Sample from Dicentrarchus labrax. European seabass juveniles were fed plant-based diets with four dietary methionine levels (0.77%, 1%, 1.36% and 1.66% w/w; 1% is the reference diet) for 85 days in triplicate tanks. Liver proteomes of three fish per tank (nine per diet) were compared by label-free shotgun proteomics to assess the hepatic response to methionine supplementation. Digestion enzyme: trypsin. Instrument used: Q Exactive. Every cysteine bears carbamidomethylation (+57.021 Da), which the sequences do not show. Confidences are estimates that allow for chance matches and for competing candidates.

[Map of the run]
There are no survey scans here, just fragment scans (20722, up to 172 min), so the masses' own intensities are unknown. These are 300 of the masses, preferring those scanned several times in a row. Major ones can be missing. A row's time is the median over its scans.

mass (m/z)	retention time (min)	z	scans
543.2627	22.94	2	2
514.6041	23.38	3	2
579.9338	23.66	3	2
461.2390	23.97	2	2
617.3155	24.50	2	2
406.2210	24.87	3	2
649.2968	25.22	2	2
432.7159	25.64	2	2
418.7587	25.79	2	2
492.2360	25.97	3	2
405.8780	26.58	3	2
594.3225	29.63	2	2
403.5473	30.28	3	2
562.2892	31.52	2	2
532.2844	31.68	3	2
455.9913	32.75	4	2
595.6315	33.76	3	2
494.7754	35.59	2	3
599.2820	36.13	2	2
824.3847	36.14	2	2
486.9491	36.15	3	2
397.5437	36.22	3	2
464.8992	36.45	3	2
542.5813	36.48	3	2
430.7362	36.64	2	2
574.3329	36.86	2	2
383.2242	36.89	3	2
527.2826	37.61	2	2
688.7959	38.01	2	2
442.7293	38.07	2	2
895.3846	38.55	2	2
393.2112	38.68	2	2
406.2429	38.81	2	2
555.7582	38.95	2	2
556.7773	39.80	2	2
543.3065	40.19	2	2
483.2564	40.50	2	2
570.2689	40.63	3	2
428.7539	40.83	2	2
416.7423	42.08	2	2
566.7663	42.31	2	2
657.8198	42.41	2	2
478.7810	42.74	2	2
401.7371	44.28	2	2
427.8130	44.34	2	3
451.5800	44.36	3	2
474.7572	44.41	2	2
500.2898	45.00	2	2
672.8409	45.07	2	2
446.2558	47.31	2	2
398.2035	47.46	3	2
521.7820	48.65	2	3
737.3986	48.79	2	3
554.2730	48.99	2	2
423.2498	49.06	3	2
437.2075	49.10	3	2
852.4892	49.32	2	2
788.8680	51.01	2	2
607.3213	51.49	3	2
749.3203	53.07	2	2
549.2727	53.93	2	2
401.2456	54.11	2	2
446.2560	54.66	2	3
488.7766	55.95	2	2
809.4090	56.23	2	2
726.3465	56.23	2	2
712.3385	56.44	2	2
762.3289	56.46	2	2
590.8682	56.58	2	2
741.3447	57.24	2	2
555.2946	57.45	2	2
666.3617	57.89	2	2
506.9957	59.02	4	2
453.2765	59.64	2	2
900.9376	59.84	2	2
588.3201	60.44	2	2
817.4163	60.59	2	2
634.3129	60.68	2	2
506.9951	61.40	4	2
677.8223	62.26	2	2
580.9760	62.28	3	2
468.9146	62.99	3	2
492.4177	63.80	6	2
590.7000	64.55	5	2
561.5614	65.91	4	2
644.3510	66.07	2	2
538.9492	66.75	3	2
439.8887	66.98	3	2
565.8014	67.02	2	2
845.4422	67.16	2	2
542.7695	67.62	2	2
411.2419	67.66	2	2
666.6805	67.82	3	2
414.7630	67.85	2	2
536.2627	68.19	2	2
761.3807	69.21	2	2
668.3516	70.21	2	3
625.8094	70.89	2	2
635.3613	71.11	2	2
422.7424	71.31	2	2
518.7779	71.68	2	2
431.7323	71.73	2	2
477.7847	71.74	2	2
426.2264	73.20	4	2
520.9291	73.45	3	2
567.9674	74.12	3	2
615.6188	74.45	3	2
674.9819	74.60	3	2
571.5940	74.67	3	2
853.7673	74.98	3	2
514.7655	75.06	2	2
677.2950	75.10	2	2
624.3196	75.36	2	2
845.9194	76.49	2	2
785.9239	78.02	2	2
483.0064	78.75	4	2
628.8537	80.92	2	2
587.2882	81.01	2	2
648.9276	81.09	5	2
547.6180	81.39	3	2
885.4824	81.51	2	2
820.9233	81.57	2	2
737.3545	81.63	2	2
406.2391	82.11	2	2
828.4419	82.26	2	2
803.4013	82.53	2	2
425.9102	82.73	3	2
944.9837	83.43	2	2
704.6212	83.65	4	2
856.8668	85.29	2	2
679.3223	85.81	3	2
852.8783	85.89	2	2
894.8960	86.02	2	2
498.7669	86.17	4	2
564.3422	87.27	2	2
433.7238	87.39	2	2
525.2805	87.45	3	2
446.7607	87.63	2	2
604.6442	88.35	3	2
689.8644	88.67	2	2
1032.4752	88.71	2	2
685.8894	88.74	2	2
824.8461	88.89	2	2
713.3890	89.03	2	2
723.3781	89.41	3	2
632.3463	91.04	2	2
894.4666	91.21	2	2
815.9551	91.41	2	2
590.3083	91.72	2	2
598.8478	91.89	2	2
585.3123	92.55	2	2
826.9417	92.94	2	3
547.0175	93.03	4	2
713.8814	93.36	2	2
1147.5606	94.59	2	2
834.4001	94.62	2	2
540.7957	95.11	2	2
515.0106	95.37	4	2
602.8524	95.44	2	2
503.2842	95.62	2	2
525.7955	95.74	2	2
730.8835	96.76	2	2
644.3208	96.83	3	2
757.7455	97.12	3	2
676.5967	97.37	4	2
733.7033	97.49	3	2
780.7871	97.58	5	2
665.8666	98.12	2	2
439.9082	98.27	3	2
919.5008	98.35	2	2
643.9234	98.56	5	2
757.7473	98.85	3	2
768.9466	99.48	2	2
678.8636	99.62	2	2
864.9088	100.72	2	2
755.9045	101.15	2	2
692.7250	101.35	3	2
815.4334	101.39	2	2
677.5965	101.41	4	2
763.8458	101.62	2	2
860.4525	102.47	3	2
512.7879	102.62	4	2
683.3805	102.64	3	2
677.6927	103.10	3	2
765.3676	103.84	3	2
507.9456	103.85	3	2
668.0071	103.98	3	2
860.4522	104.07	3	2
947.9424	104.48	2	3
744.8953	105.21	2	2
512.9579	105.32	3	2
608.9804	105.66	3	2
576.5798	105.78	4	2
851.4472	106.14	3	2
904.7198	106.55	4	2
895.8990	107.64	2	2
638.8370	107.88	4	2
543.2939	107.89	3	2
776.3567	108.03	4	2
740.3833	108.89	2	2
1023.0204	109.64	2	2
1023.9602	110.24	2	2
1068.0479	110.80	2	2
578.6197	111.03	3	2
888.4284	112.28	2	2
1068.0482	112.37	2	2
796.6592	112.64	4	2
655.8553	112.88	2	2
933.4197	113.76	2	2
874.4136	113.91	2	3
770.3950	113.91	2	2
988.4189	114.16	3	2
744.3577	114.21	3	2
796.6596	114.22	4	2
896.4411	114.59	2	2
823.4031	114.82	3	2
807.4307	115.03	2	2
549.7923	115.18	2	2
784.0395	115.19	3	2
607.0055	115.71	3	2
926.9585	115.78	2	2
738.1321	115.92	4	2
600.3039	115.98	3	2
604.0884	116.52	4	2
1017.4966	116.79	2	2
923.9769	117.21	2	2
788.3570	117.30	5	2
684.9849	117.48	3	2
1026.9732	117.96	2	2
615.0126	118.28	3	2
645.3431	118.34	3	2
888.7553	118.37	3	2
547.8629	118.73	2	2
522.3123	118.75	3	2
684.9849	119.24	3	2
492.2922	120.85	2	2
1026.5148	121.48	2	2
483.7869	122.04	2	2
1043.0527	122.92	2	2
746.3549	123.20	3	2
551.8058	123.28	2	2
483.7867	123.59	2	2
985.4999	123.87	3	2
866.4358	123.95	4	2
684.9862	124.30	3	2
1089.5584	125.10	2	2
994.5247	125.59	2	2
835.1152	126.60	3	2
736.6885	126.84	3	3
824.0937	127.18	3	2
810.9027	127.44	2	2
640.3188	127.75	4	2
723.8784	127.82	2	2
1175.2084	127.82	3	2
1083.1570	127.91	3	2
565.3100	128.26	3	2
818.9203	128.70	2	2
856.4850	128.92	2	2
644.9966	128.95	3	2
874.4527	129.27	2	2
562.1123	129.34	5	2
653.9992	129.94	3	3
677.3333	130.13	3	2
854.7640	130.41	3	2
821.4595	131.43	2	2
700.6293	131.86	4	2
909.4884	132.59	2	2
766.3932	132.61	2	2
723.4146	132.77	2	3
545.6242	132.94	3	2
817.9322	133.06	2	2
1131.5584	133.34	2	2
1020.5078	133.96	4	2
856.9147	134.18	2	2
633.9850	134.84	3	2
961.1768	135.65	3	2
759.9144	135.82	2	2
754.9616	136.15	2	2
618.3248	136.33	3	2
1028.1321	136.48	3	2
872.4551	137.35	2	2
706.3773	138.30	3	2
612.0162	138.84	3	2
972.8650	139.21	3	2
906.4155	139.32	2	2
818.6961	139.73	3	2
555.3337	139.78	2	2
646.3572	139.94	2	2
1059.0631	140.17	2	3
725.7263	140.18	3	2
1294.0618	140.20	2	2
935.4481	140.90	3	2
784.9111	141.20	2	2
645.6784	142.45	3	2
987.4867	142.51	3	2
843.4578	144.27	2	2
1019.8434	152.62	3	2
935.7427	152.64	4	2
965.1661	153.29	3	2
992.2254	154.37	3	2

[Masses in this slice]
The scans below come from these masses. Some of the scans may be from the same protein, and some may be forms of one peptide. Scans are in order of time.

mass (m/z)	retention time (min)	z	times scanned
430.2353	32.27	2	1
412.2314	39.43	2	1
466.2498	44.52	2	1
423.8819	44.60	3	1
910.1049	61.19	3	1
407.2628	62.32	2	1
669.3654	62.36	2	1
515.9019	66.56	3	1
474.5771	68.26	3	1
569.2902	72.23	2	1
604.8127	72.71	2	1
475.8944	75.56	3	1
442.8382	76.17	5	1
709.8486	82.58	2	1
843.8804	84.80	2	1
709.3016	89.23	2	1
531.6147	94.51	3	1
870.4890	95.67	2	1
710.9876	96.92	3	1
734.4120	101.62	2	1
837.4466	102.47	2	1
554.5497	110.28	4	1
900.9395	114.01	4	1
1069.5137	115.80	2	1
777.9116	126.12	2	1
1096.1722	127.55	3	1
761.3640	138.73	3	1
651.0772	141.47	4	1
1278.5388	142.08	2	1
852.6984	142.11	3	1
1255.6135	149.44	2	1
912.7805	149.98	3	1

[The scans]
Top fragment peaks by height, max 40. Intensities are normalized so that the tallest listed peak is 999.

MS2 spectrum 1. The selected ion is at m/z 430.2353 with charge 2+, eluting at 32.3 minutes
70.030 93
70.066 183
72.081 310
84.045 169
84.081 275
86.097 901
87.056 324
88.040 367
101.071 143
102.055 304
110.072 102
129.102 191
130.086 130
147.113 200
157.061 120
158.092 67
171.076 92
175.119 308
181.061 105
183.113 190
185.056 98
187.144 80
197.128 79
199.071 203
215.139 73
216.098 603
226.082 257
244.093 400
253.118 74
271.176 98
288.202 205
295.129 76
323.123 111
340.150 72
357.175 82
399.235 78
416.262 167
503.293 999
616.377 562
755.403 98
Ion assignments:
  84.05 imm E-H2O
  86.10 imm L/I
  87.06 a1
  101.07 imm Q
  102.06 imm E
  158.09 y1-NH3
  175.12 y1
  216.10 a2
  226.08 b2-H2O
  244.09 b2
  271.18 y2-NH3
  288.20 y2
  340.15 b3-NH3
  357.18 b3
  399.24 y3-NH3
  416.26 y3
  503.29 y4
  616.38 y5
Call: NELSQLR, probability 99%
Source protein: Large ribosomal subunit protein uL29 (rpl35, A0A8C4NUQ8)

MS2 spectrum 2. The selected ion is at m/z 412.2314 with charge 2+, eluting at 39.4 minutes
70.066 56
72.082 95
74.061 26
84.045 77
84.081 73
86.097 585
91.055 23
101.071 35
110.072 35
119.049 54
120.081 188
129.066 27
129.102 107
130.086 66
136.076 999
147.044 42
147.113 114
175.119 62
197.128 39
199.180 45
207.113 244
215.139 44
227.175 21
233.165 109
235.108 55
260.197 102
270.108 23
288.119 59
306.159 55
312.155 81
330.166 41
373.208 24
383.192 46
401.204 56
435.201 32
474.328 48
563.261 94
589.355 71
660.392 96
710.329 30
Ion assignments:
  74.06 imm T
  84.08 imm K-NH3
  86.10 imm L/I
  129.10 y1-H2O
  130.09 y1-NH3
  136.08 imm Y
  147.11 y1
  197.13 TL-H2O internal
  199.18 LI-CO internal
  207.11 a2
  215.14 TL internal
  227.18 LI internal
  235.11 b2
  260.20 y2
  270.11 ADT-H2O internal
  288.12 ADT internal
  312.16 DTL-H2O internal
  330.17 DTL internal
  401.20 ADTL internal
  474.33 y4
  589.36 y5
  660.39 y6
Call: YADTLIK, probability 99%
Source protein: IQ motif containing GTPase activating protein 2 (iqgap2, A0A8C4IQQ0)

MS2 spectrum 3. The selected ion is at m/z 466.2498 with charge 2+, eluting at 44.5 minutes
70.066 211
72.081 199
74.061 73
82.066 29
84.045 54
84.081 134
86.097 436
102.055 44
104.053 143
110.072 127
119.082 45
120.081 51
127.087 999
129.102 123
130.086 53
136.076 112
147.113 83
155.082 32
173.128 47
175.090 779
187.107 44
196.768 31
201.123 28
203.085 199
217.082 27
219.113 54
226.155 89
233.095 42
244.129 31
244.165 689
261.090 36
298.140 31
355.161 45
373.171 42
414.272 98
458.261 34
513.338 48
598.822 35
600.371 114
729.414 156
Ion assignments:
  70.07 imm P
  72.08 imm V
  84.05 imm E-H2O
  84.08 imm K-NH3
  86.10 imm L/I
  102.06 imm E
  104.05 imm M
  129.10 y1-H2O
  130.09 y1-NH3
  147.11 y1
  175.09 a2
  187.11 SV internal
  203.09 b2
  217.08 ES internal
  226.16 y2-H2O
  233.10 ME-CO internal
  244.13 SVG internal
  244.17 y2
  261.09 ME internal
  373.17 ESVG internal
  414.27 y4
  513.34 y5
  600.37 y6
  729.41 y7
Call: AMESVGLPK, probability 99%
Source protein: IQ motif containing GTPase activating protein 2 (iqgap2, A0A8C4IQQ0)

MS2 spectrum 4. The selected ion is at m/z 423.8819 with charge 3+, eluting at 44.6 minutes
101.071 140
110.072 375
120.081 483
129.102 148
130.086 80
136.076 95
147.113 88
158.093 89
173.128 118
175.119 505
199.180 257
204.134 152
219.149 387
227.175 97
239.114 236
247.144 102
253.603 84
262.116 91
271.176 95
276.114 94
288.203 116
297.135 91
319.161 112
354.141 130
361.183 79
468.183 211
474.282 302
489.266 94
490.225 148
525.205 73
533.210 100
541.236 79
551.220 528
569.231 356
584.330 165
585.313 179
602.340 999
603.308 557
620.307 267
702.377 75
Ion assignments:
  101.07 imm Q
  110.07 imm H
  158.09 y1-NH3
  175.12 y1
  239.11 b2
  271.18 y2-NH3
  276.11 b5-H2O++
  288.20 y2
  354.14 b3
  468.18 b4
  474.28 y3
  541.24 a5
  551.22 b5-H2O
  569.23 b5
  584.33 y4-H2O
  585.31 y4-NH3
  602.34 y4
Call: HTDNTVQWLR, probability 99%
Source protein: IQ motif containing GTPase activating protein 2 (iqgap2, A0A8C4IQQ0)

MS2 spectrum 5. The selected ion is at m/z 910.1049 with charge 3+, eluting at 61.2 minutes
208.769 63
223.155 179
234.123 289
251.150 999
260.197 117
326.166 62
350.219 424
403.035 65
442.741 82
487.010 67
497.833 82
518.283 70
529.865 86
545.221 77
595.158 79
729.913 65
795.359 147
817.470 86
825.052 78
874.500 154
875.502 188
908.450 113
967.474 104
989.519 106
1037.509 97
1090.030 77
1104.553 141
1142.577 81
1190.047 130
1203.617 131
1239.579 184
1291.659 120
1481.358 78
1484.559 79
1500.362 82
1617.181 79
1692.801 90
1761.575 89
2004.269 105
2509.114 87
Ion assignments:
  223.16 a2
  251.15 b2
  260.20 y2
  350.22 b3
  518.28 y4
  795.36 b7
  874.50 y7
  908.45 b8
  967.47 y17++
  989.52 y8
  1104.55 y9
  1190.05 y21++
  1203.62 y10
  1239.58 y22++
  1692.80 y15
Call: IHVSDQDLQNSNSSVDDSRLEELK, probability 90%
Source protein: E1 ubiquitin-activating enzyme (A0A8C4HKC1)

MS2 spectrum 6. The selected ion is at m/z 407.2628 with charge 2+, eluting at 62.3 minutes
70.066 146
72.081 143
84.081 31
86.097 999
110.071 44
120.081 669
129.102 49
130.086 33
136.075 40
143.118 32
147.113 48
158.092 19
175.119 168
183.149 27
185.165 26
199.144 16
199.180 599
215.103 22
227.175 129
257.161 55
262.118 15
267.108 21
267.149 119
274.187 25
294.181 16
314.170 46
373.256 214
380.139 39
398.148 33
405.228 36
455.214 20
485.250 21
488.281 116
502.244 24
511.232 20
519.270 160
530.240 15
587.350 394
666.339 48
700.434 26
Ion assignments:
  72.08 imm V
  86.10 imm L/I
  158.09 y1-NH3
  175.12 y1
  199.14 VV internal
  199.18 a2
  215.10 VD internal
  227.18 b2
  257.16 y2-NH3
  274.19 y2
  294.18 y5++
  314.17 VDV internal
  373.26 y3
  488.28 y4
  587.35 y5
  700.43 y6
Call: LIVDVVR, probability 99%
Source protein: IQ motif containing GTPase activating protein 2 (iqgap2, A0A8C4IQQ0)

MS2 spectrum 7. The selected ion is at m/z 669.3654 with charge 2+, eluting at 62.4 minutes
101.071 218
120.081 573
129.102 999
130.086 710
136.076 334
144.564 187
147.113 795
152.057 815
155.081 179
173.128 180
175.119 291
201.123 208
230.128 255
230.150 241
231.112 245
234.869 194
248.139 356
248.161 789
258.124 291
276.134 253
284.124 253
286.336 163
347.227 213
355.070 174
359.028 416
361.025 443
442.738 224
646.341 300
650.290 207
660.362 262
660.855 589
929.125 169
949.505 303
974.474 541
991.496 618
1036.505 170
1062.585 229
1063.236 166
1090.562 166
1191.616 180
Ion assignments:
  101.07 a1
  120.08 imm F
  129.10 y1-H2O
  130.09 y1-NH3
  147.11 y1
  173.13 VT-CO internal
  201.12 VT internal
  230.15 y2-H2O
  248.14 a2
  248.16 y2
  258.12 b2-H2O
  276.13 b2
  347.23 y3
  646.34 y6
  660.36 prec-H2O++
  660.86 prec-NH3++
  949.51 y8
  974.47 b8-NH3
  991.50 b8
  1062.59 y9
  1090.56 b9
  1191.62 b10
Call: QFLFRPSDVTK, probability 99%
Source protein: E1 ubiquitin-activating enzyme (A0A8C4HKC1)

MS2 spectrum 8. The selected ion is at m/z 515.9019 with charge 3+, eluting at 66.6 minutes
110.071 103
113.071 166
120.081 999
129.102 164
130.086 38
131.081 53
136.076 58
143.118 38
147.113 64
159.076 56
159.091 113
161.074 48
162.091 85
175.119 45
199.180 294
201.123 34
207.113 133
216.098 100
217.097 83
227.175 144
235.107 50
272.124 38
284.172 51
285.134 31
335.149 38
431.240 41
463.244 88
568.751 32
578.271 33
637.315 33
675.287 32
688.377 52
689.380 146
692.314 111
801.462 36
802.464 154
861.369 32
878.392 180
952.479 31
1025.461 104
Ion assignments:
  120.08 imm F
  129.10 y1-H2O
  130.09 y1-NH3
  131.08 SA-CO internal
  147.11 y1
  159.08 SA internal
  159.09 imm W
  207.11 a2
  216.10 SQ internal
  217.10 b2-H2O
  235.11 b2
  463.24 y3
  568.75 y8-NH3++
  578.27 y4
  675.29 y5-NH3
  692.31 y5
  861.37 y6-NH3
  878.39 y6
  1025.46 y7
Call: FSASQFWNDCRK, probability 99%
Source protein: long-chain-fatty-acid--CoA ligase (A0A8P4GLC7)

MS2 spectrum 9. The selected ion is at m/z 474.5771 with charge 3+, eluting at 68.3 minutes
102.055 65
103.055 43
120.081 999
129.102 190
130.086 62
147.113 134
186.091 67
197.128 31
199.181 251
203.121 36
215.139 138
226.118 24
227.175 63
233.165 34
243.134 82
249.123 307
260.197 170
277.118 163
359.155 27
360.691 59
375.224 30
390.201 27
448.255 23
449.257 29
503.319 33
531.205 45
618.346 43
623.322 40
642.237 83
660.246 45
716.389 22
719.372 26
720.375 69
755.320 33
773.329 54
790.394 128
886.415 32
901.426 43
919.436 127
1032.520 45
Ion assignments:
  102.06 imm E
  120.08 imm F
  129.10 y1-H2O
  130.09 y1-NH3
  147.11 y1
  199.18 LL-CO internal
  215.14 EL-CO internal
  227.18 LL internal
  243.13 EL internal
  249.12 a2
  260.20 y2
  277.12 b2
  359.16 DDK internal
  375.22 y3
  390.20 b3
  503.32 y4
  618.35 y5
  790.39 y7
  901.43 y8-H2O
  919.44 y8
  1032.52 y9
Call: FELLEGDDKDLK, probability 99%
Source protein: IQ motif containing GTPase activating protein 2 (iqgap2, A0A8C4IQQ0)

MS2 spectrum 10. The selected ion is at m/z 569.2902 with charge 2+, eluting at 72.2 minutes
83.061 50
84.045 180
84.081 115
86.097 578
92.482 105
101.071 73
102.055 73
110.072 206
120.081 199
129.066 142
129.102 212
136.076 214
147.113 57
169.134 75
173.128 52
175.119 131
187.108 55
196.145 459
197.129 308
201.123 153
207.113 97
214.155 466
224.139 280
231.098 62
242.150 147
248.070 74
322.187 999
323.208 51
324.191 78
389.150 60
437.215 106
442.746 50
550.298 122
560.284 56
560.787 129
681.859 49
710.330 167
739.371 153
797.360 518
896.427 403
Ion assignments:
  84.05 imm Q-NH3
  86.10 imm L/I
  101.07 a1
  120.08 imm F
  175.12 y1
  187.11 VS internal
  214.16 a2
  224.14 b2-H2O
  242.15 b2
  248.07 SC internal
  322.19 y2
  323.21 b3-H2O
  324.19 b3-NH3
  389.15 CID internal
  437.22 y3
  550.30 y4
  560.28 prec-H2O++
  710.33 y5
  797.36 y6
  896.43 y7
Call: QIVSCIDFR, probability 99%
Source protein: Mitochondrial enolase superfamily member 1 (ENOSF1, E6ZJ39)

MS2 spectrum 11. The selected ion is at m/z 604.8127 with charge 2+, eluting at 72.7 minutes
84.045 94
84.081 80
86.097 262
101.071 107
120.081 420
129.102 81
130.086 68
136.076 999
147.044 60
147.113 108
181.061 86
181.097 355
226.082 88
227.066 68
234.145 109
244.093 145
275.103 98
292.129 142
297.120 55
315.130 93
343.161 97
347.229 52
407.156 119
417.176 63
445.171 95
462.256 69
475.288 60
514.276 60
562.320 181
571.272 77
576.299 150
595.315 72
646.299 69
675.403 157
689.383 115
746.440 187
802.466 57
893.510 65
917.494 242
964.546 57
Ion assignments:
  84.05 imm Q-NH3
  84.08 imm K-NH3
  86.10 imm L/I
  101.07 imm Q
  129.10 y1-H2O
  130.09 y1-NH3
  136.08 imm Y
  147.11 y1
  234.15 y2
  244.09 QD internal
  275.10 b2-NH3
  292.13 b2
  343.16 IND internal
  347.23 y3
  407.16 b3
  462.26 y4
  514.28 y9-H2O++
  576.30 y5
  689.38 y6
  802.47 y7
  917.49 y8
Call: YQDLINDISK, probability 99%
Source protein: IQ motif containing GTPase activating protein 2 (iqgap2, A0A8C4IQQ0)

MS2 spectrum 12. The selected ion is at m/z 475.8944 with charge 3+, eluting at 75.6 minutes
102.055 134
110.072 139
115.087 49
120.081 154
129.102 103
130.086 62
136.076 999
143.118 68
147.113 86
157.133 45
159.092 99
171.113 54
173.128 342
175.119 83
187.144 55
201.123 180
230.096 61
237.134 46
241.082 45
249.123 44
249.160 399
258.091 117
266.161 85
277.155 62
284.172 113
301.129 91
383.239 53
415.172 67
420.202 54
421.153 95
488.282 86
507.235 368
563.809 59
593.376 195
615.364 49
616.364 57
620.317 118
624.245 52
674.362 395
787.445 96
Ion assignments:
  102.06 imm E
  120.08 imm F
  143.12 a2
  171.11 b2
  175.12 y1
  420.20 y3
  507.24 y4
  620.32 y5
Call: VAFTEEEISNMR, probability 90%
Source protein: IQ motif containing GTPase activating protein 2 (iqgap2, A0A8C4IQQ0)

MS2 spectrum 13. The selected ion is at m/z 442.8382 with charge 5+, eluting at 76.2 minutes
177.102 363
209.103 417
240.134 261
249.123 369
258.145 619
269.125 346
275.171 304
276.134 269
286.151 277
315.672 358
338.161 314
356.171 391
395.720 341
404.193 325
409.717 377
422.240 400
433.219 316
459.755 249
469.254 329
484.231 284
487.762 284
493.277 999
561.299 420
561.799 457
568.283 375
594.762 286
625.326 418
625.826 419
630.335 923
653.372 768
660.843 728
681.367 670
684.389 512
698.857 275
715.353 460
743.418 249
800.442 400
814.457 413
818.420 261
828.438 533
Ion assignments:
  209.10 HA internal
  249.12 a2
  258.15 y2-NH3
  275.17 y2
  276.13 FQ internal
  286.15 ER internal
  315.67 y5++
  356.17 HAF internal
  404.19 GFQA internal
  422.24 y3
  433.22 b3
  469.25 IHAF internal
  484.23 HAFQ internal
  493.28 y4
  561.30 b10++
  561.80 b10++ 13C
  625.83 b11-H2O++
  630.34 y5
  698.86 b12++
  715.35 b6
  743.42 y6
  800.44 a7
  814.46 y7
  828.44 b7
Call: FERPGQLHVGFQAIHAFQK, probability 99%
Source protein: E1 ubiquitin-activating enzyme (A0A8C4HKC1)

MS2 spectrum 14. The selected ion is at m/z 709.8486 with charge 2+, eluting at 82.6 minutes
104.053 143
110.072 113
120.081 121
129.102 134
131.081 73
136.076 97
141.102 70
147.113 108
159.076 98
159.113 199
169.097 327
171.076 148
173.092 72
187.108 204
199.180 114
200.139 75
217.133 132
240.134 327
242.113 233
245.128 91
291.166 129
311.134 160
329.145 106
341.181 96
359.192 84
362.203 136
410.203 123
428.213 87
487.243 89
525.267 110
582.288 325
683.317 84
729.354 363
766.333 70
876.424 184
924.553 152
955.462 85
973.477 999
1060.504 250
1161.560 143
Ion assignments:
  120.08 imm F
  129.10 y1-H2O
  131.08 SA-CO internal
  136.08 imm Y
  147.11 y1
  159.08 SA internal
  159.11 a2
  169.10 b2-H2O
  173.09 AT internal
  187.11 b2
  217.13 PF-CO internal
  240.13 b3-H2O
  245.13 PF internal
  291.17 y3
  341.18 b4-H2O
  359.19 b4
  362.20 y4
  428.21 b5-H2O
  487.24 y9++
  525.27 y5
  582.29 y6
  683.32 PFFGYA internal
  729.35 y7
  876.42 y8
  955.46 y9-H2O
  973.48 y9
  1060.50 y10
  1161.56 y11
Call: VSATSPFFGYAGSK, probability 99%
Source protein: long-chain-fatty-acid--CoA ligase (A0A8P4GLC7)

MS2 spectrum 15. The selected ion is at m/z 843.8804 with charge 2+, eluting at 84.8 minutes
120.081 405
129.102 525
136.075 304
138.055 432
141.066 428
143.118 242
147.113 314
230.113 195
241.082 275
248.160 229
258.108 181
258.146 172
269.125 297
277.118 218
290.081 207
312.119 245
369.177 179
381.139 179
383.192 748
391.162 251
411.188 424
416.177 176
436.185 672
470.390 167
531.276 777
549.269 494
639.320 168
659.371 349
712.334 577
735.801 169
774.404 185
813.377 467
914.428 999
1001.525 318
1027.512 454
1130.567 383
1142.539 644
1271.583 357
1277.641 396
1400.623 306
Ion assignments:
  129.10 y1-H2O
  136.08 imm Y
  141.07 b2-H2O
  147.11 y1
  230.11 TQ internal
  258.11 QE internal
  258.15 y2-H2O
  269.13 b3-H2O
  290.08 CE internal
  416.18 b4
  436.19 y3
  549.27 y4
  712.33 y5
  813.38 y6
  914.43 y7
  1027.51 y8
  1142.54 y9
  1271.58 y10
  1400.62 y11
Call: GTQEEDLTTYLCEK, probability 99%
Source protein: Protein canopy homolog 3 (cnpy3, A0A8P4GFC1)

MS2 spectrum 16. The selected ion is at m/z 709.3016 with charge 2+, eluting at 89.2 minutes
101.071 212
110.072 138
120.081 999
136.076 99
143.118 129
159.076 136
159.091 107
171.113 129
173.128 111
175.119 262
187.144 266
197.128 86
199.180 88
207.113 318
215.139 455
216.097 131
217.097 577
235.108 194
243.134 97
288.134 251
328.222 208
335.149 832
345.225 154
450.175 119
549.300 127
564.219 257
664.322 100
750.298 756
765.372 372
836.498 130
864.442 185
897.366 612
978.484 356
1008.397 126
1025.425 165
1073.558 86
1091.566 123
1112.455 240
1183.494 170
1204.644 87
Relative to scan 8, the neutral mass is about 128.10 Da lighter. Recurring here: scan 8's b2. Shifted by that mass: that scan's y3 to 335.15 (y2 here), y4 to 450.18 (y3 here), y5 to 564.22 (y4 here), y6 to 750.30 (y5 here), y7 to 897.37 (y6 here).
Ion assignments:
  101.07 imm Q
  120.08 imm F
  159.08 SA internal
  159.09 imm W
  175.12 y1
  207.11 a2
  216.10 SQ internal
  217.10 b2-H2O
  235.11 b2
  288.13 b3-H2O
  335.15 y2
  450.18 y3
  564.22 y4
  750.30 y5
  897.37 y6
  1008.40 y7-NH3
  1025.43 y7
  1112.46 y8
  1183.49 y9
Call: FSASQFWNDCR, probability 99%
Source protein: long-chain-fatty-acid--CoA ligase (A0A8P4GLC7)
Probable second peptide in the scan: TLLLNVTDSSSIR [z=2] - b2 215.14, b3 328.22, y5 549.30, y6 664.32, y7 765.37, y8 864.44, y9 978.48, y10 1091.57, y11 1204.64

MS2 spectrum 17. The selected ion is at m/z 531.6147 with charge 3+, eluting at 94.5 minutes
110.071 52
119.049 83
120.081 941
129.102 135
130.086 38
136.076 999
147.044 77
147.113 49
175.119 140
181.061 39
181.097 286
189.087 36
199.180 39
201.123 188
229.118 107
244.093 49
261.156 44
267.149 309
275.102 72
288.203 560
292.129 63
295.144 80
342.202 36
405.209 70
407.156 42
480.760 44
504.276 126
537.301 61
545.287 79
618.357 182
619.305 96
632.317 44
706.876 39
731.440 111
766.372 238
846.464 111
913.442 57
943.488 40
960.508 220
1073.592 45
Against scan 11, the neutral mass is about 384.21 Da heavier. Shared peaks include scan 11's b2 and b3. Moved by the same mass: that scan's y2 to 618.36 (y5 here), y3 to 731.44 (y6 here), y4 to 846.46 (y7 here), y5 to 960.51 (y8 here), y6 to 1073.59 (y9 here).
Ion assignments:
  136.08 imm Y
  175.12 y1
  201.12 IS internal
  229.12 DL internal
  244.09 QD internal
  275.10 b2-NH3
  288.20 y2
  292.13 b2
  342.20 DLI internal
  407.16 b3
  480.76 y8++
  537.30 y9++
  618.36 y5
  706.88 y12-NH3++
  731.44 y6
  846.46 y7
  943.49 y8-NH3
  960.51 y8
  1073.59 y9
Call: YQDLINDISKDIR, probability 99%
Source protein: IQ motif containing GTPase activating protein 2 (iqgap2, A0A8C4IQQ0)
Probable second peptide in the scan: FFFDVGSNK [z=2] - y1 147.11, y2 261.16, b2 295.14, y4 405.21, y5 504.28, y6 619.31, y7 766.37, y8 913.44

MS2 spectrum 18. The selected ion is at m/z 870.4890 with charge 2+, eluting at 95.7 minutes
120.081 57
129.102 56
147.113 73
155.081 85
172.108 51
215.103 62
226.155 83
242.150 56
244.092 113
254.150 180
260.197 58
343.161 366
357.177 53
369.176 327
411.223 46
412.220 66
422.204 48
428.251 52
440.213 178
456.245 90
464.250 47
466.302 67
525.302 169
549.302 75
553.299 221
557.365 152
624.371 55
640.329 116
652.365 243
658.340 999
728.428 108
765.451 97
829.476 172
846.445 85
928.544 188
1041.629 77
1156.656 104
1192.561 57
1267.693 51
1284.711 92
Ion assignments:
  129.10 y1-H2O
  147.11 y1
  215.10 b2
  260.20 y2
  343.16 b3
  357.18 DQI internal
  412.22 NPTV internal
  428.25 a4
  456.25 b4
  557.37 y5
  728.43 y7
  829.48 y8
  928.54 y9
  1041.63 y10
  1156.66 y11
  1267.69 y12-NH3
  1284.71 y12
Call: VDQIQDIVTGNPTVIK, probability 90%
Source protein: IQ motif containing GTPase activating protein 2 (iqgap2, A0A8C4IQQ0)

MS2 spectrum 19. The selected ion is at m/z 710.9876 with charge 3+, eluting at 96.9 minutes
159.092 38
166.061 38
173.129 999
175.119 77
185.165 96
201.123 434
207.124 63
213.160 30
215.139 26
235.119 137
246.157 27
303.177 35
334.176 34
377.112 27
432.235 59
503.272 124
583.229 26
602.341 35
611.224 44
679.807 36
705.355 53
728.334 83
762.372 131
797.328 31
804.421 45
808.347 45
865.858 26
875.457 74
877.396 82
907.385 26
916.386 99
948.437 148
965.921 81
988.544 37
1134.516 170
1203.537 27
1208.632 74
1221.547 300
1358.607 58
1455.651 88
Ion assignments:
  159.09 imm W
  173.13 a2
  175.12 y1
  201.12 b2
  207.12 PH-CO internal
  235.12 PH internal
  246.16 y2
  377.11 TDC internal
  432.24 y3
  503.27 y4
  602.34 y5
  679.81 y11++
  728.33 y12++
  762.37 y6
  808.35 y13++
  865.86 y14++
  877.40 y7
  907.39 y15-H2O++
  916.39 y15++
  948.44 y8
  965.92 y16++
  1134.52 y9
  1203.54 y10-H2O
  1221.55 y10
  1358.61 y11
  1455.65 y12
Call: SLVTDCPHSWADCVAWAR, probability 99%
Source protein: E1 ubiquitin-activating enzyme (A0A8C4HKC1)
Probable second peptide in the scan: LVGYLAVSLSDQR [z=2] - b2 213.16, y2 303.18, y6 705.36, y7 804.42, y8 875.46, y9 988.54, y11 1208.63

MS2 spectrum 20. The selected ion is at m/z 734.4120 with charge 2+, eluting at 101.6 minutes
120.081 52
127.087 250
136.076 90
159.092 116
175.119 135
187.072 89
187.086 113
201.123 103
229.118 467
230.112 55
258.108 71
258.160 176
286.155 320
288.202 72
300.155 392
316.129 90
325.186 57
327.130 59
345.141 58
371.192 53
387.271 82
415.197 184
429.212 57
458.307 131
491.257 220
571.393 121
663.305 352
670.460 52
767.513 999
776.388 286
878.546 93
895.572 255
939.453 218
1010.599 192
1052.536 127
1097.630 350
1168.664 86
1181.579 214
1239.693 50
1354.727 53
Ion assignments:
  175.12 y1
  187.07 DA internal
  201.12 a2
  229.12 b2
  230.11 AAS internal
  258.11 DAA internal
  288.20 y2
  300.16 b3
  325.19 QPV internal
  345.14 DAAS internal
  371.19 b4
  387.27 y3
  458.31 y4
  571.39 y5
  670.46 y6
  767.51 y7
  878.55 y8-NH3
  895.57 y8
  1010.60 y9
  1097.63 y10
  1168.66 y11
  1239.69 y12
  1354.73 y13
Call: IDAASDQPVLAVLR, probability 99%
Source protein: long-chain-fatty-acid--CoA ligase (A0A8P4GLC7)
Probable second peptide in the scan: VWELYIGDTQSR [z=2] - b2 286.16, b3 415.20, y4 491.26, y6 663.31, y7 776.39, y8 939.45, y9 1052.54, y10 1181.58

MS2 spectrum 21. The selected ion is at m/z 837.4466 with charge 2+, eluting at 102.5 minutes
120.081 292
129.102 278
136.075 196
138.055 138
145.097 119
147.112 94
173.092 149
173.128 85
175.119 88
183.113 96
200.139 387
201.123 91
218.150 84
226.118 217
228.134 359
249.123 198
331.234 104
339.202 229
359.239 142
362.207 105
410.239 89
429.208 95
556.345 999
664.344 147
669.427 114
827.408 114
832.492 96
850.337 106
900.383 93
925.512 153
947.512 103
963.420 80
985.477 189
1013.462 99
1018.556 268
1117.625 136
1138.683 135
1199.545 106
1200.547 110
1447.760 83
Ion assignments:
  129.10 y1-H2O
  136.08 imm Y
  147.11 y1
  200.14 a2
  201.12 y2-NH3
  218.15 y2
  226.12 PQ internal
  228.13 b2
  331.23 y3
  339.20 IPQ internal
  410.24 PQLA internal
  429.21 b5
  556.35 y5
  669.43 y6
  832.49 y7
  947.51 y8
  1018.56 y9
  1117.63 y10
Call: NLSGGQVADYIPQLAK, probability 99%
Source protein: glutaminase (glsb, A0A8C4I5P8)

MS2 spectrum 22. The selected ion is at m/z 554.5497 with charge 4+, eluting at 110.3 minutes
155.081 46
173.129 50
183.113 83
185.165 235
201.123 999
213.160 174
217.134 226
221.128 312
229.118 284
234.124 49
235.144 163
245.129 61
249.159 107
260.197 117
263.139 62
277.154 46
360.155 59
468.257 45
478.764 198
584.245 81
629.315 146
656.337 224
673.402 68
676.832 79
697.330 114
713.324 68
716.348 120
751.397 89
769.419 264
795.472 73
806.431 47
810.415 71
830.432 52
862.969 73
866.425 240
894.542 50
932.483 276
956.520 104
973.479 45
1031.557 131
Ion assignments:
  201.12 a2
  229.12 b2
  260.20 y2
  478.76 y8++
  584.25 PGEHY internal
  673.40 y5
  697.33 PGEHYI internal
  806.43 y14++
  862.97 y15++
  956.52 y8
Call: DLVYIGLRDVDPGEHYILK, probability 90%
Source protein: Arginase (arg1, A0A8C4DTM0)

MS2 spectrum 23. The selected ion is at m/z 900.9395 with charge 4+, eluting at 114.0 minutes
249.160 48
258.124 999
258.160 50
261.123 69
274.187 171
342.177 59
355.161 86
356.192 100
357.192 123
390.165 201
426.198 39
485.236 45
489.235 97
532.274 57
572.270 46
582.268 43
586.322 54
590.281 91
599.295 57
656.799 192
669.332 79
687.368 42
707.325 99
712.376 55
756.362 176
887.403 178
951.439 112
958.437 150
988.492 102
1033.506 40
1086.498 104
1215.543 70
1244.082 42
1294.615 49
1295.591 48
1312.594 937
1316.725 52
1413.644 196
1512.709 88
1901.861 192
Ion assignments:
  258.12 b2
  261.12 PY internal
  274.19 y2
  342.18 VNQ internal
  355.16 PEQ internal
  356.19 NQL internal
  357.19 b3
  390.17 PYE internal
  426.20 PEQA internal
  485.24 NQLE internal
  489.24 PYEV internal
  532.27 y4
  582.27 b5-NH3
  590.28 PYEVT internal
  599.30 b5
  656.80 y11++
  669.33 y5
  707.33 y12++
  712.38 b6
  756.36 y6
  887.40 y7
  951.44 y16++
  958.44 y8
  1086.50 y9
  1215.54 y10
  1294.62 y23++
  1312.59 y11
  1413.64 y12
  1512.71 y13
  1901.86 y16
Call: AWVNQLETATGEASKLPYEVTPEQAMSHEEVR, probability 99%
Source protein: IQ motif containing GTPase activating protein 2 (iqgap2, A0A8C4IQQ0)

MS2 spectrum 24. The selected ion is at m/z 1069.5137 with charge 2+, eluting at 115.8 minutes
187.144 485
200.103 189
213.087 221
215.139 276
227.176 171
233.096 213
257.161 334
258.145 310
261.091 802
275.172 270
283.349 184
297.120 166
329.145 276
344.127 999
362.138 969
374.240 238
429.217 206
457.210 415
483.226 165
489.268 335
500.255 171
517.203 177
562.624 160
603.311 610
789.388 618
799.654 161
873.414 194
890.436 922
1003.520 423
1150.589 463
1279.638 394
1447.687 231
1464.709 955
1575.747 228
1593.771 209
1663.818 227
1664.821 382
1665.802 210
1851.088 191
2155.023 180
Ion assignments:
  187.14 TL-CO internal
  200.10 AQ internal
  215.14 TL internal
  233.10 a2
  257.16 y2-H2O
  258.15 y2-NH3
  261.09 b2
  275.17 y2
  329.15 NDV internal
  344.13 b3-H2O
  362.14 b3
  374.24 y3
  457.21 b4-H2O
  489.27 y4
  517.20 TWND internal
  603.31 y5
  789.39 y6
  873.41 y7-NH3
  890.44 y7
  1003.52 y8
  1150.59 y9
  1279.64 y10
  1447.69 y12-NH3
  1464.71 y12
  1575.75 y13-NH3
  1663.82 y14
  1664.82 y14 13C
Call: METLAQGQEFLTWNDVQK, probability 99%
Source protein: IQ motif containing GTPase activating protein 2 (iqgap2, A0A8C4IQQ0)

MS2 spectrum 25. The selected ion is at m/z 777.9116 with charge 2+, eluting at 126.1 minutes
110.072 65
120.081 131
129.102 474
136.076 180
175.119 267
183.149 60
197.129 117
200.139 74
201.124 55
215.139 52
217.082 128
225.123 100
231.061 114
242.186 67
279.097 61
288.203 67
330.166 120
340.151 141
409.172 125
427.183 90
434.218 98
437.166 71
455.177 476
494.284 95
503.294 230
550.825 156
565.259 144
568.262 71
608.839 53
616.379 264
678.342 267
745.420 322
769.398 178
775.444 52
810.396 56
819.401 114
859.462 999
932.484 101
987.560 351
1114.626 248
Relative to scan 1, the neutral mass is about 695.35 Da heavier. Shared peaks include scan 1's y1, y2, y4 and y5.
Ion assignments:
  175.12 y1
  197.13 a2
  201.12 LS internal
  225.12 b2
  231.06 DD internal
  242.19 LK internal
  288.20 y2
  330.17 ELS internal
  340.15 b3
  427.18 a4
  437.17 b4-H2O
  455.18 b4
  494.28 y8++
  503.29 y4
  550.83 y9++
  568.26 b5
  616.38 y5
  678.34 b6-H2O
  745.42 y6
  769.40 prec-NH3++
  810.40 b7
  859.46 y7
  987.56 y8
Call: (-17.03)-QLDDLKNELSQLR, probability 99%
Source protein: Large ribosomal subunit protein uL29 (rpl35, A0A8C4NUQ8)

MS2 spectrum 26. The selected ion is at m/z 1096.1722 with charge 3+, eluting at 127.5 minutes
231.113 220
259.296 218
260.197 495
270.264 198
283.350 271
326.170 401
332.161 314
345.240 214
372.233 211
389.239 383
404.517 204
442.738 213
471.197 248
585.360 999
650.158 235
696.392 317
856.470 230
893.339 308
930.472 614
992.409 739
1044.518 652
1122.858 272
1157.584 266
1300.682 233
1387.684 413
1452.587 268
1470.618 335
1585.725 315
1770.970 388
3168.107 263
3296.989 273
Ion assignments:
  260.20 y2
  326.17 PVE internal
  389.24 y3
  471.20 b4
  585.36 y5
  696.39 y6-NH3
  893.34 b8
  930.47 y8
  992.41 b9
  1044.52 y9
  1157.58 y10
  1387.68 y12
  1470.62 b13
Call: HGFESGDYVTFTEIQGMTELNGCQPVEIK, probability 90%
Source protein: E1 ubiquitin-activating enzyme (A0A8C4HKC1)

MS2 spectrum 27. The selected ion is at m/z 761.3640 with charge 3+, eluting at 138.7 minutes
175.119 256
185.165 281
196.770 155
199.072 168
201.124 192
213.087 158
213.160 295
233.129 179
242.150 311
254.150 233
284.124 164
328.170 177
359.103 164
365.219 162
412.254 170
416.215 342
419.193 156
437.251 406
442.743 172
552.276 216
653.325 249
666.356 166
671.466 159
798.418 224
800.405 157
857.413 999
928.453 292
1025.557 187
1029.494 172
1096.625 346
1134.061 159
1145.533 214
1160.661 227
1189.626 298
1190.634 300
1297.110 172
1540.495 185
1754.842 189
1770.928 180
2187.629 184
Ion assignments:
  175.12 y1
  185.17 a2
  213.16 b2
  419.19 GPYT internal
  437.25 y3
  552.28 y4
  653.33 y5
  857.41 y7
  928.45 y8
  1029.49 y9
Call: VLGPYTFSICDTAGFTDYVR, probability 90%
Source protein: E1 ubiquitin-activating enzyme (A0A8C4HKC1)

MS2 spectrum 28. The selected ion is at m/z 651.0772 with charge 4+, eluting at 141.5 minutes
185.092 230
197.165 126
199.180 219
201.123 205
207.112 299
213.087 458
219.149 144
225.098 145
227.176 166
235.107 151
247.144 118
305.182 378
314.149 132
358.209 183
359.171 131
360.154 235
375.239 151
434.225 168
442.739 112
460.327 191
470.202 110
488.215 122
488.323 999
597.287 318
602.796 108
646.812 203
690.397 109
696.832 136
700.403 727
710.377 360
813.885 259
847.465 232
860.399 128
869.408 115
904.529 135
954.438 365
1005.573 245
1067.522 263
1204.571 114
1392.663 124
Ion assignments:
  185.09 PD-CO internal
  201.12 y2-NH3
  207.11 SF-CO internal
  213.09 PD internal
  219.15 FV-CO internal
  225.10 SH internal
  235.11 SF internal
  247.14 FV internal
  305.18 y3
  358.21 b3-NH3
  360.15 PDF internal
  375.24 b3
  434.23 y4
  460.33 a4
  488.22 PDFQ internal
  488.32 b4
  597.29 y5
  602.80 y10++
  646.81 prec-NH3++++
  696.83 y12++
  700.40 b6
  710.38 y6
  813.89 y14++
  847.47 b7
  869.41 y15-NH3++
  954.44 y8
  1067.52 y9
  1204.57 y10
  1392.66 y12
Call: KFVIPDFQSFTSHIDELYESAK, probability 99%
Source protein: glutaminase (glsb, A0A8C4I5P8)

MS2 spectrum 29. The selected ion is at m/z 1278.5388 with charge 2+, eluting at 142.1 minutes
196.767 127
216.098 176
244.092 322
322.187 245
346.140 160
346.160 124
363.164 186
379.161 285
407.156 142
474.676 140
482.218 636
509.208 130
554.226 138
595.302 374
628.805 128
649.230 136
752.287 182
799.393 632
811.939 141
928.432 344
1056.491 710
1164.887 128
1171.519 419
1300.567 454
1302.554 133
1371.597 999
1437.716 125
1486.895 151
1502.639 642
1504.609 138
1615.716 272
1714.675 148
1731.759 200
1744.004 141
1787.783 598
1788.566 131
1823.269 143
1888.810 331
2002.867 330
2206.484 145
Ion assignments:
  216.10 a3
  244.09 b3
  322.19 y2
  363.16 FNT internal
  379.16 a4
  407.16 b4
  482.22 y3
  554.23 b5
  595.30 y4
  752.29 b7-NH3
  799.39 y6
  928.43 y7
  1056.49 y8
  1171.52 y9
  1300.57 y10
  1371.60 y11
  1502.64 y12
  1615.72 y13
  1787.78 y15
  1888.81 y16
  2002.87 y17
Call: GDAYFNTGDLMAEDQEGFICFR, probability 99%
Source protein: long-chain-fatty-acid--CoA ligase (A0A8P4GLC7)

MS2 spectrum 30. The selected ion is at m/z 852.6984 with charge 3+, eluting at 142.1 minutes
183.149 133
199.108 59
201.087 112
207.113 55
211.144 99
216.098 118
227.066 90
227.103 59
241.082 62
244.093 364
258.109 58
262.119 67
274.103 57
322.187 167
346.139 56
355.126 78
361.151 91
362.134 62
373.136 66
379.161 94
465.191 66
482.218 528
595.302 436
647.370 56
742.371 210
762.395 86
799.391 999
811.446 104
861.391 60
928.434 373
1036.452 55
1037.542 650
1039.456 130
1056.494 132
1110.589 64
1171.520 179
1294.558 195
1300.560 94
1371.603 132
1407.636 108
Same neutral mass as scan 29, in a different charge state and at about the same time. Shared peaks include scan 29's y3, y4, y6, y7, y8, y9, y10 and y11.
Ion assignments:
  201.09 AE internal
  216.10 a3
  244.09 b3
  258.11 QE internal
  262.12 FN internal
  274.10 TGD internal
  322.19 y2
  355.13 EDQ-H2O internal
  373.14 EDQ internal
  465.19 y3-NH3
  482.22 y3
  595.30 y4
  742.37 y5
  799.39 y6
  928.43 y7
  1056.49 y8
  1171.52 y9
  1300.56 y10
  1371.60 y11
Call: GDAYFNTGDLMAEDQEGFICFR, probability 99%
Source protein: long-chain-fatty-acid--CoA ligase (A0A8P4GLC7)

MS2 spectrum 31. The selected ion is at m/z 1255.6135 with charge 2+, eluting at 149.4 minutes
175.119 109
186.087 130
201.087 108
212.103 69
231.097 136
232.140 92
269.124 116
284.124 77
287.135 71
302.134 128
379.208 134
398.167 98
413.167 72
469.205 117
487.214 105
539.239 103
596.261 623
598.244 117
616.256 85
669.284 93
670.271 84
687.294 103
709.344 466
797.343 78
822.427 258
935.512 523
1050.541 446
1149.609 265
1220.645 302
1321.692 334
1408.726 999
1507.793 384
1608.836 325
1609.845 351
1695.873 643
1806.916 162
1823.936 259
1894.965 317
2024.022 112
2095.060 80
Ion assignments:
  175.12 y1
  186.09 b2
  201.09 EA internal
  231.10 TE internal
  232.14 y2
  269.12 b3-H2O
  284.12 TEA-H2O internal
  287.14 b3
  302.13 TEA internal
  379.21 y3
  398.17 b4-H2O
  469.21 b5-H2O
  487.21 b5
  539.24 y4
  596.26 y5
  598.24 b6-H2O
  616.26 b6
  669.28 b7-H2O
  670.27 b7-NH3
  687.29 b7
  709.34 y6
  797.34 b8-H2O
  822.43 y7
  935.51 y8
  1050.54 y9
  1149.61 y10
  1220.65 y11
  1321.69 y12
  1408.73 y13
  1507.79 y14
  1608.84 y15
  1609.85 y15 13C
  1695.87 y16
  1806.92 y17-NH3
  1823.94 y17
  1894.97 y18
  2024.02 y19
  2095.06 y20
Call: GQTEAEAQSTVSTAVDLLLGCFGR, probability 99%
Source protein: Arginase (arg1, A0A8C4DTM0)

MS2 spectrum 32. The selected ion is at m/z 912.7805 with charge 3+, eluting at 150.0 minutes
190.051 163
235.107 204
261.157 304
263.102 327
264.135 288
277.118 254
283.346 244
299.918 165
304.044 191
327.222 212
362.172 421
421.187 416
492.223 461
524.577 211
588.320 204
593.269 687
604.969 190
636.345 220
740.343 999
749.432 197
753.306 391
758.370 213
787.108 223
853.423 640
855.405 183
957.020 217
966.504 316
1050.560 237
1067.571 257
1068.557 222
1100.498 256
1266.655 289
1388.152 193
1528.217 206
Ion assignments:
  235.11 a2
  261.16 y2
  263.10 b2
  277.12 FE internal
  362.17 b3
  421.19 y3
  492.22 y4
  593.27 y5
  740.34 y6
  753.31 b6
  853.42 y7
  966.50 y8
  1067.57 y9
  1100.50 b9
  1266.66 y11
Call: FDVFEDFISPTTAAQTLLFTACNK, probability 99%
Source protein: Importin 7 (ipo7, A0A8C4EP22)

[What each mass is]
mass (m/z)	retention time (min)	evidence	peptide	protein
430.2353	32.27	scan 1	NELSQLR	rpl35
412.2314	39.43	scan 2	YADTLIK	iqgap2
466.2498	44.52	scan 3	AMESVGLPK	iqgap2
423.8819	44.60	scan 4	HTDNTVQWLR	iqgap2
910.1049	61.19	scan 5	IHVSDQDLQNSNSSVDDSRLEELK	E1 ubiquitin-activating enzyme (A0A8C4HKC1)
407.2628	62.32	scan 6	LIVDVVR	iqgap2
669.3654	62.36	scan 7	QFLFRPSDVTK	E1 ubiquitin-activating enzyme (A0A8C4HKC1)
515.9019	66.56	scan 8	FSASQFWNDCRK	long-chain-fatty-acid--CoA ligase (A0A8P4GLC7)
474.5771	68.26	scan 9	FELLEGDDKDLK	iqgap2
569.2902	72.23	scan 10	QIVSCIDFR	ENOSF1
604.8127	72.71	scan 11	YQDLINDISK	iqgap2
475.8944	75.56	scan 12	VAFTEEEISNMR	iqgap2
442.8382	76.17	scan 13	FERPGQLHVGFQAIHAFQK	E1 ubiquitin-activating enzyme (A0A8C4HKC1)
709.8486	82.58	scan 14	VSATSPFFGYAGSK	long-chain-fatty-acid--CoA ligase (A0A8P4GLC7)
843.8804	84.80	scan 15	GTQEEDLTTYLCEK	cnpy3
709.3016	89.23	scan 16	FSASQFWNDCR	long-chain-fatty-acid--CoA ligase (A0A8P4GLC7)
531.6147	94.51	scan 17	YQDLINDISKDIR	iqgap2
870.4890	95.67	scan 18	VDQIQDIVTGNPTVIK	iqgap2
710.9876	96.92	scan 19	SLVTDCPHSWADCVAWAR	E1 ubiquitin-activating enzyme (A0A8C4HKC1)
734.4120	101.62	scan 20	IDAASDQPVLAVLR	long-chain-fatty-acid--CoA ligase (A0A8P4GLC7)
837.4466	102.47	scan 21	NLSGGQVADYIPQLAK	glsb
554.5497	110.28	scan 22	DLVYIGLRDVDPGEHYILK	arg1
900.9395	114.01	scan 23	AWVNQLETATGEASKLPYEVTPEQAMSHEEVR	iqgap2
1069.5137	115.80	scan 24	METLAQGQEFLTWNDVQK	iqgap2
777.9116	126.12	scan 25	(-17.03)-QLDDLKNELSQLR	rpl35
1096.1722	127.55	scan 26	HGFESGDYVTFTEIQGMTELNGCQPVEIK	E1 ubiquitin-activating enzyme (A0A8C4HKC1)
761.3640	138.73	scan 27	VLGPYTFSICDTAGFTDYVR	E1 ubiquitin-activating enzyme (A0A8C4HKC1)
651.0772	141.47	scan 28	KFVIPDFQSFTSHIDELYESAK	glsb
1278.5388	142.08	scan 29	GDAYFNTGDLMAEDQEGFICFR	long-chain-fatty-acid--CoA ligase (A0A8P4GLC7)
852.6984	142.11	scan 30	GDAYFNTGDLMAEDQEGFICFR	long-chain-fatty-acid--CoA ligase (A0A8P4GLC7)
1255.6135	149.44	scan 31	GQTEAEAQSTVSTAVDLLLGCFGR	arg1
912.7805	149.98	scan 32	FDVFEDFISPTTAAQTLLFTACNK	ipo7

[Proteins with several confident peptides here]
- Scans 1 and 25: 2 peptides of Large ribosomal subunit protein uL29 (rpl35, A0A8C4NUQ8). These scans cover residues 20-32 of its 123 residues.
- Scans 2, 3, 4, 6, 9, 11, 12, 17, 18, 23 and 24: 11 peptides of IQ motif containing GTPase activating protein 2 (iqgap2, A0A8C4IQQ0). These scans cover residues 109-127, 172-183, 496-502, 505-522, 1045-1060, 1104-1135, 1376-1387, 1396-1402 and 1483-1495 of its 1664 residues.
- Scans 5, 7, 13, 19, 26 and 27: 6 peptides of E1 ubiquitin-activating enzyme (A0A8C4HKC1). These scans cover residues 266-314, 349-367, 542-552, 720-737 and 833-856 of its 1083 residues.
- Scans 8, 14, 16, 20, 29 and 30: 5 peptides of long-chain-fatty-acid--CoA ligase (A0A8P4GLC7). These scans cover residues 214-227, 308-319, 438-451 and 466-487 of its 629 residues.
- Scans 21 and 28: 2 peptides of glutaminase (glsb, A0A8C4I5P8). These scans cover residues 189-226 of its 623 residues.
- Scans 22 and 31: 2 peptides of Arginase (arg1, A0A8C4DTM0). These scans cover residues 194-212 and 304-327 of its 342 residues.